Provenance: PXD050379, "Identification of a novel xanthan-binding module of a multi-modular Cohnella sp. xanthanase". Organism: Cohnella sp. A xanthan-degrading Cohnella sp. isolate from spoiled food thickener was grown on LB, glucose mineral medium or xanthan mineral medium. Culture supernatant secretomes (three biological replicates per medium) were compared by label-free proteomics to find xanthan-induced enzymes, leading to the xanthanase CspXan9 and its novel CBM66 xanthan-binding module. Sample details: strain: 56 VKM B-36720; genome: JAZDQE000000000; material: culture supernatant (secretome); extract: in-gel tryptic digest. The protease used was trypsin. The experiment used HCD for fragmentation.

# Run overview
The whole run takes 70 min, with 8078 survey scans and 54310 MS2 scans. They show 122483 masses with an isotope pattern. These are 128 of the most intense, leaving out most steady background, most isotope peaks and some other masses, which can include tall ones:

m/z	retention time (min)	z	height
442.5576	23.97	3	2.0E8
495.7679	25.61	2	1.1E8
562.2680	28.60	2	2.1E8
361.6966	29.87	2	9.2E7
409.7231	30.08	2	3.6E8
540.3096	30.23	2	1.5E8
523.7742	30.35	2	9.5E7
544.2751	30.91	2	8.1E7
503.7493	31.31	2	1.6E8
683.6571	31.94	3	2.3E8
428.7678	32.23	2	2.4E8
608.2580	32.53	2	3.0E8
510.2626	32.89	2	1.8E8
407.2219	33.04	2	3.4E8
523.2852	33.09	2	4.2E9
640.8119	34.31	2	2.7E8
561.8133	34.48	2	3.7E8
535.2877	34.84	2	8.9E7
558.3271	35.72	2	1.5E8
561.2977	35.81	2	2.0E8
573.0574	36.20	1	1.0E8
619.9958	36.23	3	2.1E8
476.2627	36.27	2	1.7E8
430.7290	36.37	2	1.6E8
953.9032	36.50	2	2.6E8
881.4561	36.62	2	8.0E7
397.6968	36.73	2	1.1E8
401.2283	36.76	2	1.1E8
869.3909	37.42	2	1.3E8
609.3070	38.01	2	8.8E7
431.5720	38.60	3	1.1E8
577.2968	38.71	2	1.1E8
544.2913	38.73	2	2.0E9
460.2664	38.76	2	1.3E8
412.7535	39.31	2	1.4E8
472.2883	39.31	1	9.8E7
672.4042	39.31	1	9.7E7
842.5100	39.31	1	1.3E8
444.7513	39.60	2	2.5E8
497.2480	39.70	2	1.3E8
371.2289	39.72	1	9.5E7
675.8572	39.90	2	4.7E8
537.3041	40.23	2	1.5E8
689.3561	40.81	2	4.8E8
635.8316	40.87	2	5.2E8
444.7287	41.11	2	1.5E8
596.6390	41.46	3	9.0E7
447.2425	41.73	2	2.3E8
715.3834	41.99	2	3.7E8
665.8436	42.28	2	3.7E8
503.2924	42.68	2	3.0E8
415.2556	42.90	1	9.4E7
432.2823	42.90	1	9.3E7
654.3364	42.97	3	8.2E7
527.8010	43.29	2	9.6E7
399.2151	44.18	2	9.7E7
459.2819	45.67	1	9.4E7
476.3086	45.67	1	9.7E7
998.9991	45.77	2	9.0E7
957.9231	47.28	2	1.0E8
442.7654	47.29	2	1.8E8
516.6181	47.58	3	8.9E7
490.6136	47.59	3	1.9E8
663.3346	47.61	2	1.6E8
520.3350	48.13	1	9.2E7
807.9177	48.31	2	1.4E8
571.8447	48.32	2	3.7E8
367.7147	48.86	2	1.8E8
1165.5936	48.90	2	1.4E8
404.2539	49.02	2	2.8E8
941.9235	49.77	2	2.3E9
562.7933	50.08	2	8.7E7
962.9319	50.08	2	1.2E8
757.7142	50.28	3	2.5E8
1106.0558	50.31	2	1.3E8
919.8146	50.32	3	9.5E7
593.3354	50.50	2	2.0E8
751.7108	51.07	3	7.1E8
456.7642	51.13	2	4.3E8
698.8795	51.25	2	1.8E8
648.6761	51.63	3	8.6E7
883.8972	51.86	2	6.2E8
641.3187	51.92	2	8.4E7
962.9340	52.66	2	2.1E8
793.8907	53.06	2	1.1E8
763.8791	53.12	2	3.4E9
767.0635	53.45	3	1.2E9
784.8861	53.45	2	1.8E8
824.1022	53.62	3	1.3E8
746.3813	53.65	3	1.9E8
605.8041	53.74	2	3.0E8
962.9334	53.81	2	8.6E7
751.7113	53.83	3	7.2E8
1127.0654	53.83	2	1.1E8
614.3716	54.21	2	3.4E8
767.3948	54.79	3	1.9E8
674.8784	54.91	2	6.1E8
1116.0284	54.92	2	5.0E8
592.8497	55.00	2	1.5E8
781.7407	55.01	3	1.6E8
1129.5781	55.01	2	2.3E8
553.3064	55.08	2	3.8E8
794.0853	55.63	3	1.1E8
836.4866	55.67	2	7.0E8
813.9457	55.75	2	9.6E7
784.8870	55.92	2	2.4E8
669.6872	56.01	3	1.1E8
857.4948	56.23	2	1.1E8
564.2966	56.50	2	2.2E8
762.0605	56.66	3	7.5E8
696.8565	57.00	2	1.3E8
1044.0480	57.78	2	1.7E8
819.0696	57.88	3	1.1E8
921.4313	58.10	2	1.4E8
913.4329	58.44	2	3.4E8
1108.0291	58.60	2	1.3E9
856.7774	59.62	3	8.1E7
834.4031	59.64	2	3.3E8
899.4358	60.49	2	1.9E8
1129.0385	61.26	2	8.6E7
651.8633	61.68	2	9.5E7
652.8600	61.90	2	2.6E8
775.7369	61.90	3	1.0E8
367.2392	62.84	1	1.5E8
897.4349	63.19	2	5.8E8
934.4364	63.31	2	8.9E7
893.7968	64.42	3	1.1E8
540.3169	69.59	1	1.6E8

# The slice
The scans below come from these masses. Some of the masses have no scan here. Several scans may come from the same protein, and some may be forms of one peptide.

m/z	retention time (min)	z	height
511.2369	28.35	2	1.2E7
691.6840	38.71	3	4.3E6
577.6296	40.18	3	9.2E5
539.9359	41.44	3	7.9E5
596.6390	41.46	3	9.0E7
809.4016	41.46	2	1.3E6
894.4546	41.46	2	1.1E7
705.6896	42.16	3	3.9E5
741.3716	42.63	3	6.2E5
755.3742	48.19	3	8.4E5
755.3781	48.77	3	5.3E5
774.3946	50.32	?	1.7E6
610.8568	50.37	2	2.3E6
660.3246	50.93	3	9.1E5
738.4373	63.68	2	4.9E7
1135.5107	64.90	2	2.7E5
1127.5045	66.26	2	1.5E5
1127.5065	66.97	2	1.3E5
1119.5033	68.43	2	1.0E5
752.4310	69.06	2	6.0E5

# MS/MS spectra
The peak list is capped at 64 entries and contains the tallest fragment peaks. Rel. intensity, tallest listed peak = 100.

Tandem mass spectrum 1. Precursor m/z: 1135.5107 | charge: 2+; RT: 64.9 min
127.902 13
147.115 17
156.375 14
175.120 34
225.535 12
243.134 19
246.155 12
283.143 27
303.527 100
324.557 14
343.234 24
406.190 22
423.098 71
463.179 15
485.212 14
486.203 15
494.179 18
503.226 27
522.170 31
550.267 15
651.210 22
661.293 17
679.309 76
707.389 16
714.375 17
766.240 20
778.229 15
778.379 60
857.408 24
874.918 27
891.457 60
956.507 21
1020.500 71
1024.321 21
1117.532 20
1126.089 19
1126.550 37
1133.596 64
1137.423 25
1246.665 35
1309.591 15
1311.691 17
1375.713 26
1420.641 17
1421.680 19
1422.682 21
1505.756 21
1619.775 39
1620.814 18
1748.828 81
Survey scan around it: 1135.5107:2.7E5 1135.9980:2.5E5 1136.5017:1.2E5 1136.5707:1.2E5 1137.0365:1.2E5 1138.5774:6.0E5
Top hit: C(cam)DM(ox)VEDEELLELVEM(ox)EVR
Probability correct: 0.90
Peak assignments:
175.120 y1
243.134 EL internal
423.098 b3
522.170 b4
550.267 y4
651.210 b5
661.293 y5-18
679.309 y5
714.375 y6-64
766.240 b6
778.379 y6
874.918 y14(2+)
891.457 y7
956.507 y8-64
1020.500 y8
1024.321 b8
1133.596 y9
1137.423 b9
1246.665 y10
1375.713 y11
1619.775 y13
1748.828 y14

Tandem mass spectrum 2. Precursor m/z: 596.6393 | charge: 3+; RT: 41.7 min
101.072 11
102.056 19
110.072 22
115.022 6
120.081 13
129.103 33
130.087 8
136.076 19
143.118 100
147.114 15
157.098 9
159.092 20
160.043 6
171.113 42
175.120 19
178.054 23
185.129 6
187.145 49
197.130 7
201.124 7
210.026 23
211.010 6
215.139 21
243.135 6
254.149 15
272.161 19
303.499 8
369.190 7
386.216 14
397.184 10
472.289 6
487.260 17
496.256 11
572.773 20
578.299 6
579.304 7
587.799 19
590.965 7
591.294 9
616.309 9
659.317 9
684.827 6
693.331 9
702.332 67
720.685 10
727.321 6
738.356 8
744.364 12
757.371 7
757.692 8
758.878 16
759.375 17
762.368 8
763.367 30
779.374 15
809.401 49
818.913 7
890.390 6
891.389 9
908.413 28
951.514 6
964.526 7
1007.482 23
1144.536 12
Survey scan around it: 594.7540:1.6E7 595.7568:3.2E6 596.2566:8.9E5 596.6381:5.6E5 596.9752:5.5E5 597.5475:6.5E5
Top hit: GITISTAHVEYETPNR
Probability correct: 0.99
Peak assignments:
102.056 imm E
110.072 imm H
136.076 imm Y
143.118 a2
171.113 b2
175.120 y1
187.145 IT-28 internal
197.130 IT-18 internal
201.124 IS internal
215.139 IT internal
254.149 b3-18
272.161 b3
369.190 y3-17
386.216 y3
397.184 STAH internal
487.260 y4
572.773 y9(2+)
590.965 prec-17(3+)
591.294 prec-17(3+) 13C
616.309 y5
693.331 y12-18(2+)
702.332 y12(2+)
758.878 y13(2+)
759.375 y13(2+) 13C
779.374 y6
809.401 y14(2+)
891.389 y7-17
908.413 y7
1007.482 y8
1144.536 y9

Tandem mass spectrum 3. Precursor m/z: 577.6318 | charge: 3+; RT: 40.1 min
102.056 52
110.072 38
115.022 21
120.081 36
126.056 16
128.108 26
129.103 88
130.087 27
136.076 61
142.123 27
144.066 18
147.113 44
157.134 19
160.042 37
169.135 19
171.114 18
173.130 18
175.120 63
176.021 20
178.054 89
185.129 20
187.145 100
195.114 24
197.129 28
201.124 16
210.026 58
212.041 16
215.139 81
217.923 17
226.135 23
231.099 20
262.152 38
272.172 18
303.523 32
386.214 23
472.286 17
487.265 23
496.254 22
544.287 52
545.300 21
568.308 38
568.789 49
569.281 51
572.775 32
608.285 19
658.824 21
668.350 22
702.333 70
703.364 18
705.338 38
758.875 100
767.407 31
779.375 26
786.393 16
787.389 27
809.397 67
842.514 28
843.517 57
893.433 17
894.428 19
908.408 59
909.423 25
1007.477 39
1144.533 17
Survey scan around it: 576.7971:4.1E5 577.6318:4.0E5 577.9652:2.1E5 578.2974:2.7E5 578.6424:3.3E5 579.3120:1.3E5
Relative to scan 2, the neutral mass is about 57.02 Da lighter. Shared peaks include that scan's y6, y7, y8, y9, y9(2+), y12(2+), y13(2+) and y14(2+). Shifted by that mass: scan 2's b3 to 215.139 (b2 here).
Top hit: ITISTAHVEYETPNR
Probability correct: 0.99
Peak assignments:
102.056 imm E
110.072 imm H
136.076 imm Y
175.120 y1
187.145 a2
197.129 b2-18
215.139 b2
386.214 y3
487.265 y4
572.775 y9(2+)
608.285 y10(2+)
658.824 y11(2+)
702.333 y12(2+)
758.875 y13(2+)
779.375 y6
809.397 y14(2+)
908.408 y7
1007.477 y8
1144.533 y9

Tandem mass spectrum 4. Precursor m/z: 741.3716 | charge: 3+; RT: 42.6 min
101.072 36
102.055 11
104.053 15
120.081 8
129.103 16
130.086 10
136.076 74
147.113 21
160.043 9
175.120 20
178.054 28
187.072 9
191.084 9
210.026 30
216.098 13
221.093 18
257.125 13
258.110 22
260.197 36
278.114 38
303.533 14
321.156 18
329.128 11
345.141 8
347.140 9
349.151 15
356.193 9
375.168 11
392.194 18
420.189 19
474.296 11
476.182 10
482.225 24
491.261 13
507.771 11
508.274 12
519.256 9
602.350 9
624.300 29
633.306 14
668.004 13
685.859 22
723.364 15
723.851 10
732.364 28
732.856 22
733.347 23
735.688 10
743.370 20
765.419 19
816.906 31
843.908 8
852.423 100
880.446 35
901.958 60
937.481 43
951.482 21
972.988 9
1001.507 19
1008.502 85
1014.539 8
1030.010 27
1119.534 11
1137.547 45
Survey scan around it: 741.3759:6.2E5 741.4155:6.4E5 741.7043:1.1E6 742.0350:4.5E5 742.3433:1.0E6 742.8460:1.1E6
Top hit: YGGAAVAFDQIDKAPEERER
Probability correct: 0.99
Peak assignments:
101.072 imm Q
102.055 imm E
120.081 imm F
136.076 imm Y
175.120 y1
221.093 b2
257.125 GGAA internal
278.114 b3
321.156 a4
349.151 b4
392.194 a5
420.189 b5
491.261 a6
507.771 y8(2+)
508.274 y8(2+) 13C
519.256 b6
668.004 y18(3+)
685.859 y11(2+)
735.688 prec-17(3+)
743.370 y12(2+)
816.906 y13(2+)
843.908 y14-17(2+)
852.423 y14(2+)
901.958 y15(2+)
937.481 y16(2+)
972.988 y17(2+)
1001.507 y18(2+)
1014.539 y8
1030.010 y19(2+)
Apparently also in the isolation window: MSQEGADYQDVLK/2 at m/z 742.34, with y1 147.113, y2 260.197, b3 347.140, y4 474.296, b4 476.182, y5 602.350, y6 765.419, y7 880.446, y8 951.482, y9 1008.502, y10 1137.547

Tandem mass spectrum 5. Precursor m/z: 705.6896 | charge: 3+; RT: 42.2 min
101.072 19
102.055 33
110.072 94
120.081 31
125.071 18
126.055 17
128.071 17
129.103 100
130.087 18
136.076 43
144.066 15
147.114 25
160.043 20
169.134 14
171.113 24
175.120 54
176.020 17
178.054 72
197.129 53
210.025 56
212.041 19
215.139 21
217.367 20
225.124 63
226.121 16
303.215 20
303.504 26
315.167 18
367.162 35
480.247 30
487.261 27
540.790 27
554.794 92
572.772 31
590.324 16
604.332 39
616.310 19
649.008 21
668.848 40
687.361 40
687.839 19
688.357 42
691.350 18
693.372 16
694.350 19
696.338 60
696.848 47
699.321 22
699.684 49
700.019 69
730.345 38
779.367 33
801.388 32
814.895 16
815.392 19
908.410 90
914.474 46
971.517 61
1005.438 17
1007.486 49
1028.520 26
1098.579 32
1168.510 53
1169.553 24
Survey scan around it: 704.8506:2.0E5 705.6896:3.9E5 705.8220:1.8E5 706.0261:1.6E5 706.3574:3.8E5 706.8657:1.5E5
Top hit: unassigned

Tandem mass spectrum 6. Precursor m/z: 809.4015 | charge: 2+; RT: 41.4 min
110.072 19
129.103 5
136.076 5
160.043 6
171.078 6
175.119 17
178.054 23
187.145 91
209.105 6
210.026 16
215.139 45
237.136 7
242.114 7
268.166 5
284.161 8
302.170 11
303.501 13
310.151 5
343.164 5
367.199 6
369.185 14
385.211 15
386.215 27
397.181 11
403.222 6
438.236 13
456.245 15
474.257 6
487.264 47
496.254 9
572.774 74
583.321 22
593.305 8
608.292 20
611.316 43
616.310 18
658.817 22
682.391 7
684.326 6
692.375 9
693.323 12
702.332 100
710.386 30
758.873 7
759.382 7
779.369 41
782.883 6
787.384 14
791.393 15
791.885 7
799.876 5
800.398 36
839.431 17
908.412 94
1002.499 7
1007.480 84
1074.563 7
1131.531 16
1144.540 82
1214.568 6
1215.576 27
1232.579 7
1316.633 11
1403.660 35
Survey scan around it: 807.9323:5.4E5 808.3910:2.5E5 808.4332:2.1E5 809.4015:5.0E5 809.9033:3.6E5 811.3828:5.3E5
Compared with scan 3, this peptide measures about 113.09 Da lighter. Recurring here: scan 3's y7, y8, y9, y9(2+), y10(2+), y11(2+), y12(2+) and y13(2+).
Top hit: TISTAHVEYETPNR
Probability correct: 0.99
Peak assignments:
110.072 imm H
136.076 imm Y
175.119 y1
187.145 a2
209.105 AH internal
215.139 b2
237.136 HV internal
284.161 b3-18
302.170 b3
310.151 TAH internal
369.185 y3-17
385.211 b4-18
386.215 y3
397.181 STAH internal
403.222 b4
456.245 b5-18
474.257 b5
487.264 y4
572.774 y9(2+)
583.321 a6
593.305 b6-18
608.292 y10(2+)
611.316 b6
616.310 y5
658.817 y11(2+)
682.391 a7
692.375 b7-18
693.323 y12-18(2+)
702.332 y12(2+)
710.386 b7
758.873 y13(2+)
759.382 y13(2+) 13C
779.369 y6
800.398 prec-18(2+)
839.431 b8
908.412 y7
1002.499 b9
1007.480 y8
1131.531 b10
1144.540 y9
1214.568 b11-18
1215.576 y10
1232.579 b11
1316.633 y11
1403.660 y12

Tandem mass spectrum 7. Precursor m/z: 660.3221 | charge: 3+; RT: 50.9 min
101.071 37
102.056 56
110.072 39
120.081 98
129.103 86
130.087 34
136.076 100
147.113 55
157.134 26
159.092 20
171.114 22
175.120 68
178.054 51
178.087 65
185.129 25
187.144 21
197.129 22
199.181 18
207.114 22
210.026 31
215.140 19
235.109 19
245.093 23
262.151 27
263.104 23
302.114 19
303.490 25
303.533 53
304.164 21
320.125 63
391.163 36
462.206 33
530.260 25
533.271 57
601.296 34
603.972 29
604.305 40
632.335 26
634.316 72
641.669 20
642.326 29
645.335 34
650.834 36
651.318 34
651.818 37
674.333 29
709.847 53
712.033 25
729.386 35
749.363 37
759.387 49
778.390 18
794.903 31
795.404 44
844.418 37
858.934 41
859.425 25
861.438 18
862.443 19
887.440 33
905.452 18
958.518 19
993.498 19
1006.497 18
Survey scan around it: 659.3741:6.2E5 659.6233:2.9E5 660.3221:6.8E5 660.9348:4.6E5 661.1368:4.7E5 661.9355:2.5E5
Top hit: (ac)-YGGAAVAFDQIDKAPEER
Probability correct: 0.90
Peak assignments:
101.071 imm Q
102.056 imm E
120.081 imm F
136.076 imm Y
171.114 AV internal
175.120 y1
178.087 a1
235.109 a2
245.093 b2-18
263.104 b2
302.114 b3-18
304.164 y2
320.125 b3
391.163 b4
462.206 b5
530.260 y4
601.296 y5
674.333 y11(2+)
709.847 y12(2+)
729.386 y6
759.387 y13(2+)
794.903 y14(2+)
795.404 y14(2+) 13C
844.418 y7
858.934 y16(2+)
887.440 y17(2+)

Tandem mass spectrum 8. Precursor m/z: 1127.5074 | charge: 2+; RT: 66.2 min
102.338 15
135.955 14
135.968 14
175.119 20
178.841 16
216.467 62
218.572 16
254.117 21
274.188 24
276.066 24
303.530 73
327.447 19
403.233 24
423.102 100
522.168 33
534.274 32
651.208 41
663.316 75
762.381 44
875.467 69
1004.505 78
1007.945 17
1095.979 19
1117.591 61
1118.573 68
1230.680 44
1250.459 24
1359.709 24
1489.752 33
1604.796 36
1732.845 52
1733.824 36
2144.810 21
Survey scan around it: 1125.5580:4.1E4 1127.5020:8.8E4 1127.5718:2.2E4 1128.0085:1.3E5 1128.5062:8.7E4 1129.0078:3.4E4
Against scan 1, the neutral mass is about 16.01 Da lighter. The peaks in common include scan 1's b3, b4, b5 and y1. Moved by the same mass: scan 1's y4 to 534.274, y5 to 663.316, y6 to 762.381, y7 to 875.467, y8 to 1004.505.
Top hit: C(cam)DM(ox)VEDEELLELVEMEVR
Probability correct: 0.99
Peak assignments:
175.119 y1
274.188 y2
276.066 b2
403.233 y3
423.102 b3
522.168 b4
534.274 y4
651.208 b5
663.316 y5
762.381 y6
875.467 y7
1004.505 y8
1117.591 y9
1230.680 y10
1359.709 y11
1732.845 y14

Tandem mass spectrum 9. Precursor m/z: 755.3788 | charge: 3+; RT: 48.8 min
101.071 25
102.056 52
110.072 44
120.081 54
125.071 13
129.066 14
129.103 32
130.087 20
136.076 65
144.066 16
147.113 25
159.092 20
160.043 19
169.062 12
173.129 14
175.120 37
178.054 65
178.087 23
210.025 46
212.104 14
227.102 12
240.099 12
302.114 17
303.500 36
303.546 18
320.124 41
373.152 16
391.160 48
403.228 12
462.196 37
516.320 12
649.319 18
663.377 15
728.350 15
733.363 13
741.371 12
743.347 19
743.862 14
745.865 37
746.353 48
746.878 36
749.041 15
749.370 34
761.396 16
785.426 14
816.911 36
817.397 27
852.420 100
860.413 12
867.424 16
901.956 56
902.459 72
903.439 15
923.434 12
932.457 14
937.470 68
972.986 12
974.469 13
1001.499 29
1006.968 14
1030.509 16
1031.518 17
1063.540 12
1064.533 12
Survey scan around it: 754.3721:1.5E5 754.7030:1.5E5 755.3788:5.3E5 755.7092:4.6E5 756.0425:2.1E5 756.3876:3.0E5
Top hit: (ac)-YGGAAVAFDQIDKAPEERER
Probability correct: 0.40
Peak assignments:
101.071 imm Q
102.056 imm E
120.081 imm F
136.076 imm Y
175.120 y1
178.087 a1
302.114 b3-18
320.124 b3
373.152 b4-18
391.160 b4
462.196 b5
749.370 prec-18(3+)
816.911 y13(2+)
852.420 y14(2+)
901.956 y15(2+)
902.459 y15(2+) 13C
937.470 y16(2+)
972.986 y17(2+)
1001.499 y18(2+)

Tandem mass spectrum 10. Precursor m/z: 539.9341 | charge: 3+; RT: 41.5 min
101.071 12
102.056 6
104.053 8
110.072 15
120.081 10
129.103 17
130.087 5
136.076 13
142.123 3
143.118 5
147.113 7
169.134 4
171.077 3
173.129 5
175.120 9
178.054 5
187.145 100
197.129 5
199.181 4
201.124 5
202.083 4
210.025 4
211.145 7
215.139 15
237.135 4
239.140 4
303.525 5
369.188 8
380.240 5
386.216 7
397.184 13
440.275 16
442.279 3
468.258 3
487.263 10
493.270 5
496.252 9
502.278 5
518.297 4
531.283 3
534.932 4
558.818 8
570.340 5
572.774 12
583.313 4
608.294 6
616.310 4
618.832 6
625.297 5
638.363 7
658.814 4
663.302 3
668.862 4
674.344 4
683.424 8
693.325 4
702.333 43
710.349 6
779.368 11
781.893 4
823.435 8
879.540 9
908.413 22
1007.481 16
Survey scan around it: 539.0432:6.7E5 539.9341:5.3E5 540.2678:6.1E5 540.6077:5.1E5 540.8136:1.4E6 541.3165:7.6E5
The same neutral mass as scan 6, at another charge and at about the same time. Shared peaks include scan 6's y5, y6, y7, y8, y9(2+), y10(2+), y11(2+) and y12(2+).
Top hit: TISTAHVEYETPNR
Probability correct: 0.99
Peak assignments:
102.056 imm E
110.072 imm H
136.076 imm Y
173.129 IS-28 internal
175.120 y1
187.145 a2
197.129 b2-18
201.124 IS internal
215.139 b2
237.135 HV internal
369.188 y3-17
386.216 y3
397.184 STAH internal
487.263 y4
572.774 y9(2+)
608.294 y10(2+)
616.310 y5
658.814 y11(2+)
693.325 y12-18(2+)
702.333 y12(2+)
779.368 y6
908.413 y7
1007.481 y8

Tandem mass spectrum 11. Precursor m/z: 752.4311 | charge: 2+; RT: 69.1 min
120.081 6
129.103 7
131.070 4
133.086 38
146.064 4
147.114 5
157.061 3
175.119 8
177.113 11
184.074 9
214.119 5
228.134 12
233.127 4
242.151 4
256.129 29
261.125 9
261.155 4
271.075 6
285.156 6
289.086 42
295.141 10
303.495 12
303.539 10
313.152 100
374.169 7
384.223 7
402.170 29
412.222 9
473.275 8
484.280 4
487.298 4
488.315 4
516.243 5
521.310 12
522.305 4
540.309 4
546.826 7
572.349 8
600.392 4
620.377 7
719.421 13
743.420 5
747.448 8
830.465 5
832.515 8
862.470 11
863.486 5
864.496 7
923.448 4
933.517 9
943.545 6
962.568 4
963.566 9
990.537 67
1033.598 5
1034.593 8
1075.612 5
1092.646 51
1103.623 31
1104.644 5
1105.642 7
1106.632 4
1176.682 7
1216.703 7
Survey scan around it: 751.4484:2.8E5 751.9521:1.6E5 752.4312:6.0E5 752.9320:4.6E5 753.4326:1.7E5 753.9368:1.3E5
Top hit: (fo)-QVGVPYIVVFLNK
Probability correct: 0.90
Peak assignments:
120.081 imm F
129.103 y1-18
147.114 y1
157.061 b1
228.134 a2
256.129 b2
261.155 y2
285.156 a3
295.141 b3-18
313.152 b3
384.223 a4
412.222 b4
473.275 VPYI internal
521.310 y4
546.826 y9(2+)
620.377 y5
743.420 prec-18(2+)
1075.612 y9-17
1092.646 y9

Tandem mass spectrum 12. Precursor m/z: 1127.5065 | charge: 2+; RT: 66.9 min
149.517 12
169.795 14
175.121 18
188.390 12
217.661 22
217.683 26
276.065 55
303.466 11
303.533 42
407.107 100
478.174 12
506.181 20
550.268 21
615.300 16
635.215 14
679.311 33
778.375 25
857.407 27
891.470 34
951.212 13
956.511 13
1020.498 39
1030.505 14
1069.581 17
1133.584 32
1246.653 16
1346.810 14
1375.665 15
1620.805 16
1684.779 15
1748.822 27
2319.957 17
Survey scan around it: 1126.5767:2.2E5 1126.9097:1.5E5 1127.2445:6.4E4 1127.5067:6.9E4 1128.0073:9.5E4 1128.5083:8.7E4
Relative to scan 1, the neutral mass is about 16.01 Da lighter. Shared peaks include scan 1's y4, y5, y6, y7, y8, y9, y10 and y14. Shifted by that mass: that scan's b5 to 635.215.
Top hit: C(cam)DMVEDEELLELVEM(ox)EVR
Probability correct: 0.99
Peak assignments:
175.121 y1
276.065 b2
407.107 b3
506.181 b4
550.268 y4
635.215 b5
679.311 y5
778.375 y6
891.470 y7
956.511 y8-64
1020.498 y8
1133.584 y9
1246.653 y10
1748.822 y14

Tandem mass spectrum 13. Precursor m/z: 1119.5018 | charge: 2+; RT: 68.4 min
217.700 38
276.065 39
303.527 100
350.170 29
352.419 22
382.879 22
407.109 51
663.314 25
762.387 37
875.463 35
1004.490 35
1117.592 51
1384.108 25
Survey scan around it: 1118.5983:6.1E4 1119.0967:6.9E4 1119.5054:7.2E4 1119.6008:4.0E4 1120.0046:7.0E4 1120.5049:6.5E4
Compared with scan 12, this peptide measures about 16.01 Da lighter. Shared peaks include scan 12's b2 and b3. Moved by the same mass: that scan's y5 to 663.314, y7 to 875.463, y8 to 1004.490, y9 to 1117.592.
Top hit: C(cam)DMVEDEELLELVEMEVR
Probability correct: 0.90
Peak assignments:
276.065 b2
407.109 b3
663.314 y5
762.387 y6
875.463 y7
1004.490 y8
1117.592 y9

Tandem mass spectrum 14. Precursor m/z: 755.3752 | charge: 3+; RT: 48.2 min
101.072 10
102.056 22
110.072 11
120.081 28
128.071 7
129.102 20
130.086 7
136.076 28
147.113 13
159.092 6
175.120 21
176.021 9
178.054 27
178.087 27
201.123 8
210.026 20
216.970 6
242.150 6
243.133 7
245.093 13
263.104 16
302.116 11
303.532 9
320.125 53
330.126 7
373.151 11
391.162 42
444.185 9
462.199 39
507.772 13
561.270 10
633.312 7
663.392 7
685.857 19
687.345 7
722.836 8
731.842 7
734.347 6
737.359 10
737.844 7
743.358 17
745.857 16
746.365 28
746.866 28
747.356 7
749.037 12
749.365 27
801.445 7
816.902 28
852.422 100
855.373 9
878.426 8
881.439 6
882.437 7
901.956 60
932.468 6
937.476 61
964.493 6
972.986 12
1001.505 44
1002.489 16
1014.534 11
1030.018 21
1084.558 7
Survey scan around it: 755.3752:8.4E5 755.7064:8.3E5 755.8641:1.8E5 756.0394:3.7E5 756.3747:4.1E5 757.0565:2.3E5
Against scan 4, this peptide measures about 42.01 Da heavier. Shared peaks include that scan's y11(2+), y13(2+), y14(2+), y15(2+), y16(2+), y17(2+), y18(2+) and y19(2+). Moved by the same mass: scan 4's b2 to 263.104, b3 to 320.125, b4 to 391.162, b5 to 462.199, b6 to 561.270.
Top hit: (ac)-YGGAAVAFDQIDKAPEERER
Probability correct: 0.90
Peak assignments:
101.072 imm Q
102.056 imm E
120.081 imm F
136.076 imm Y
175.120 y1
178.087 a1
242.150 QI internal
245.093 b2-18
263.104 b2
302.116 b3-18
320.125 b3
373.151 b4-18
391.162 b4
444.185 b5-18
462.199 b5
507.772 y8(2+)
561.270 b6
685.857 y11(2+)
749.365 prec-18(3+)
816.902 y13(2+)
852.422 y14(2+)
901.956 y15(2+)
937.476 y16(2+)
972.986 y17(2+)
1001.505 y18(2+)
1014.534 y8
1030.018 y19(2+)

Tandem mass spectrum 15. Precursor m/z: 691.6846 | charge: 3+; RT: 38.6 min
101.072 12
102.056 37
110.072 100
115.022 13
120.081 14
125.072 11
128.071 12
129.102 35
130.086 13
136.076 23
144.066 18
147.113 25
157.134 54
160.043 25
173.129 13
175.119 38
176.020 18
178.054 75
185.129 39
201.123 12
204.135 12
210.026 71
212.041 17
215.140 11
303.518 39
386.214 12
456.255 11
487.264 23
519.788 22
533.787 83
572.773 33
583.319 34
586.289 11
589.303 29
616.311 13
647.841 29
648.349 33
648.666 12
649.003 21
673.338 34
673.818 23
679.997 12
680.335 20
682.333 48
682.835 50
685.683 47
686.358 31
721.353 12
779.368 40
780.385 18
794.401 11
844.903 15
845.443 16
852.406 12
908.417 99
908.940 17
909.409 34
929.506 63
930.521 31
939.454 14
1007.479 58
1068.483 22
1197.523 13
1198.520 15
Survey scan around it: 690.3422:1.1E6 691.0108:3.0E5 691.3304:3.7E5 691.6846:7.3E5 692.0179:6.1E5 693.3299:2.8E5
Against scan 2, the neutral mass is about 285.14 Da heavier. Shared peaks include that scan's y1, y3, y4, y5, y6, y7, y8 and y9(2+). Shifted by that mass: scan 2's b2 to 456.255 (b4 here).
Top hit: ERGITISTAHVEYETPNR
Probability correct: 0.99
Peak assignments:
102.056 a1
110.072 imm H
136.076 imm Y
175.119 y1
386.214 y3
456.255 b4
487.264 y4
533.787 b10(2+)
572.773 y9(2+)
583.319 b11(2+)
616.311 y5
647.841 b12(2+)
648.349 b12(2+) 13C
648.666 y17(3+)
649.003 y17(3+) 13C
685.683 prec-18(3+)
779.368 y6
908.417 y7
929.506 b9
1007.479 y8

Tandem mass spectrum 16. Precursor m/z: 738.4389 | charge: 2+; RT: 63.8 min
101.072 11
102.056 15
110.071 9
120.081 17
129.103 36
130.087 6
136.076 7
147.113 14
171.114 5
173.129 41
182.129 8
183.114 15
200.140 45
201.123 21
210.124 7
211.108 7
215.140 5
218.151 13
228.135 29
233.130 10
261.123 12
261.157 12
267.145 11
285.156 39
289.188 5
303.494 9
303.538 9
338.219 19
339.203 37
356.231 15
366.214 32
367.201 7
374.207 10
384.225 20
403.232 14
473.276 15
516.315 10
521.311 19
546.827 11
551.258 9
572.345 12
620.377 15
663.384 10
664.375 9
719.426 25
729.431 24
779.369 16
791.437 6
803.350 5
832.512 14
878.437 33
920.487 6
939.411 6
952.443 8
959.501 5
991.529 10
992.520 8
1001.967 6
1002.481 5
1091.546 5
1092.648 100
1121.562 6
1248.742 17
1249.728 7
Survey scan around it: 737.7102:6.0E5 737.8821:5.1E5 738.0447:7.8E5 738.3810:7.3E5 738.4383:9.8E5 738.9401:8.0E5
Compared with scan 11, this peptide measures about 27.98 Da lighter. Shared peaks include scan 11's y1, y2, y4, y5, y9 and y9(2+).
Top hit: QVGVPYIVVFLNK
Probability correct: 0.99
Peak assignments:
101.072 a1
120.081 imm F
129.103 y1-18
130.087 y1-17
136.076 imm Y
147.113 y1
200.140 a2
210.124 b2-18
211.108 b2-17
228.135 b2
233.130 PY-28 internal
261.123 PY internal
261.157 y2
267.145 b3-18
285.156 b3
356.231 y3-18
366.214 b4-18
367.201 b4-17
374.207 PYI internal
384.225 b4
473.276 VPYI internal
521.311 y4
546.827 y9(2+)
572.345 PYIVV internal
620.377 y5
729.431 prec-18(2+)
1092.648 y9
1248.742 y11
Apparently also in the isolation window: LGEHNIDVLEGNEQFINAAK/3 at m/z 737.71, with b2 171.114, y2 218.151, y3 289.188, y4 403.232, y5 516.315, b5 551.258, y6 663.384, b7 779.369, b8 878.437, y8 920.487, b9 991.529, y10 1091.546

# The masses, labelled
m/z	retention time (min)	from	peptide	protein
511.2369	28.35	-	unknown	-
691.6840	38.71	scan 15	ERGITISTAHVEYETPNR	tuf
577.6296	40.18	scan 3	ITISTAHVEYETPNR	tuf
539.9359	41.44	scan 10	TISTAHVEYETPNR	tuf
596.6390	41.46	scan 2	GITISTAHVEYETPNR	tuf
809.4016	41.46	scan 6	TISTAHVEYETPNR	tuf
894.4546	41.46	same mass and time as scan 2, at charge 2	GITISTAHVEYETPNR	tuf
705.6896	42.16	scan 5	unknown	-
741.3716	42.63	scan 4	YGGAAVAFDQIDKAPEERER	tuf
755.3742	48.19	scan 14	(ac)-YGGAAVAFDQIDKAPEERER	tuf
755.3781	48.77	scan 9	(ac)-YGGAAVAFDQIDKAPEERER (only a guess)	tuf, if the peptide is right
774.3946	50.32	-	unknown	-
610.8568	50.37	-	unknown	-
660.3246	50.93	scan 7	(ac)-YGGAAVAFDQIDKAPEER	tuf
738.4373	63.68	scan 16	QVGVPYIVVFLNK	tuf
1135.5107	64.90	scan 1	C(cam)DM(ox)VEDEELLELVEM(ox)EVR	tuf
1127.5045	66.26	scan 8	C(cam)DM(ox)VEDEELLELVEMEVR	tuf
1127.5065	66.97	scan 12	C(cam)DMVEDEELLELVEM(ox)EVR	tuf
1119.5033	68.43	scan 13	C(cam)DMVEDEELLELVEMEVR	tuf
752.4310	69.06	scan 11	(fo)-QVGVPYIVVFLNK	tuf

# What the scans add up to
- Scans 1, 2, 3, 4, 6, 7, 8, 10, 11, 12, 13, 14, 15 and 16: 8 peptides of Elongation factor Tu (tuf, A0ABT6T976, Cohnella hashimotonis). These scans cover residues 40-75 and 125-155 of its 396 residues. Scan 9 may belong here too.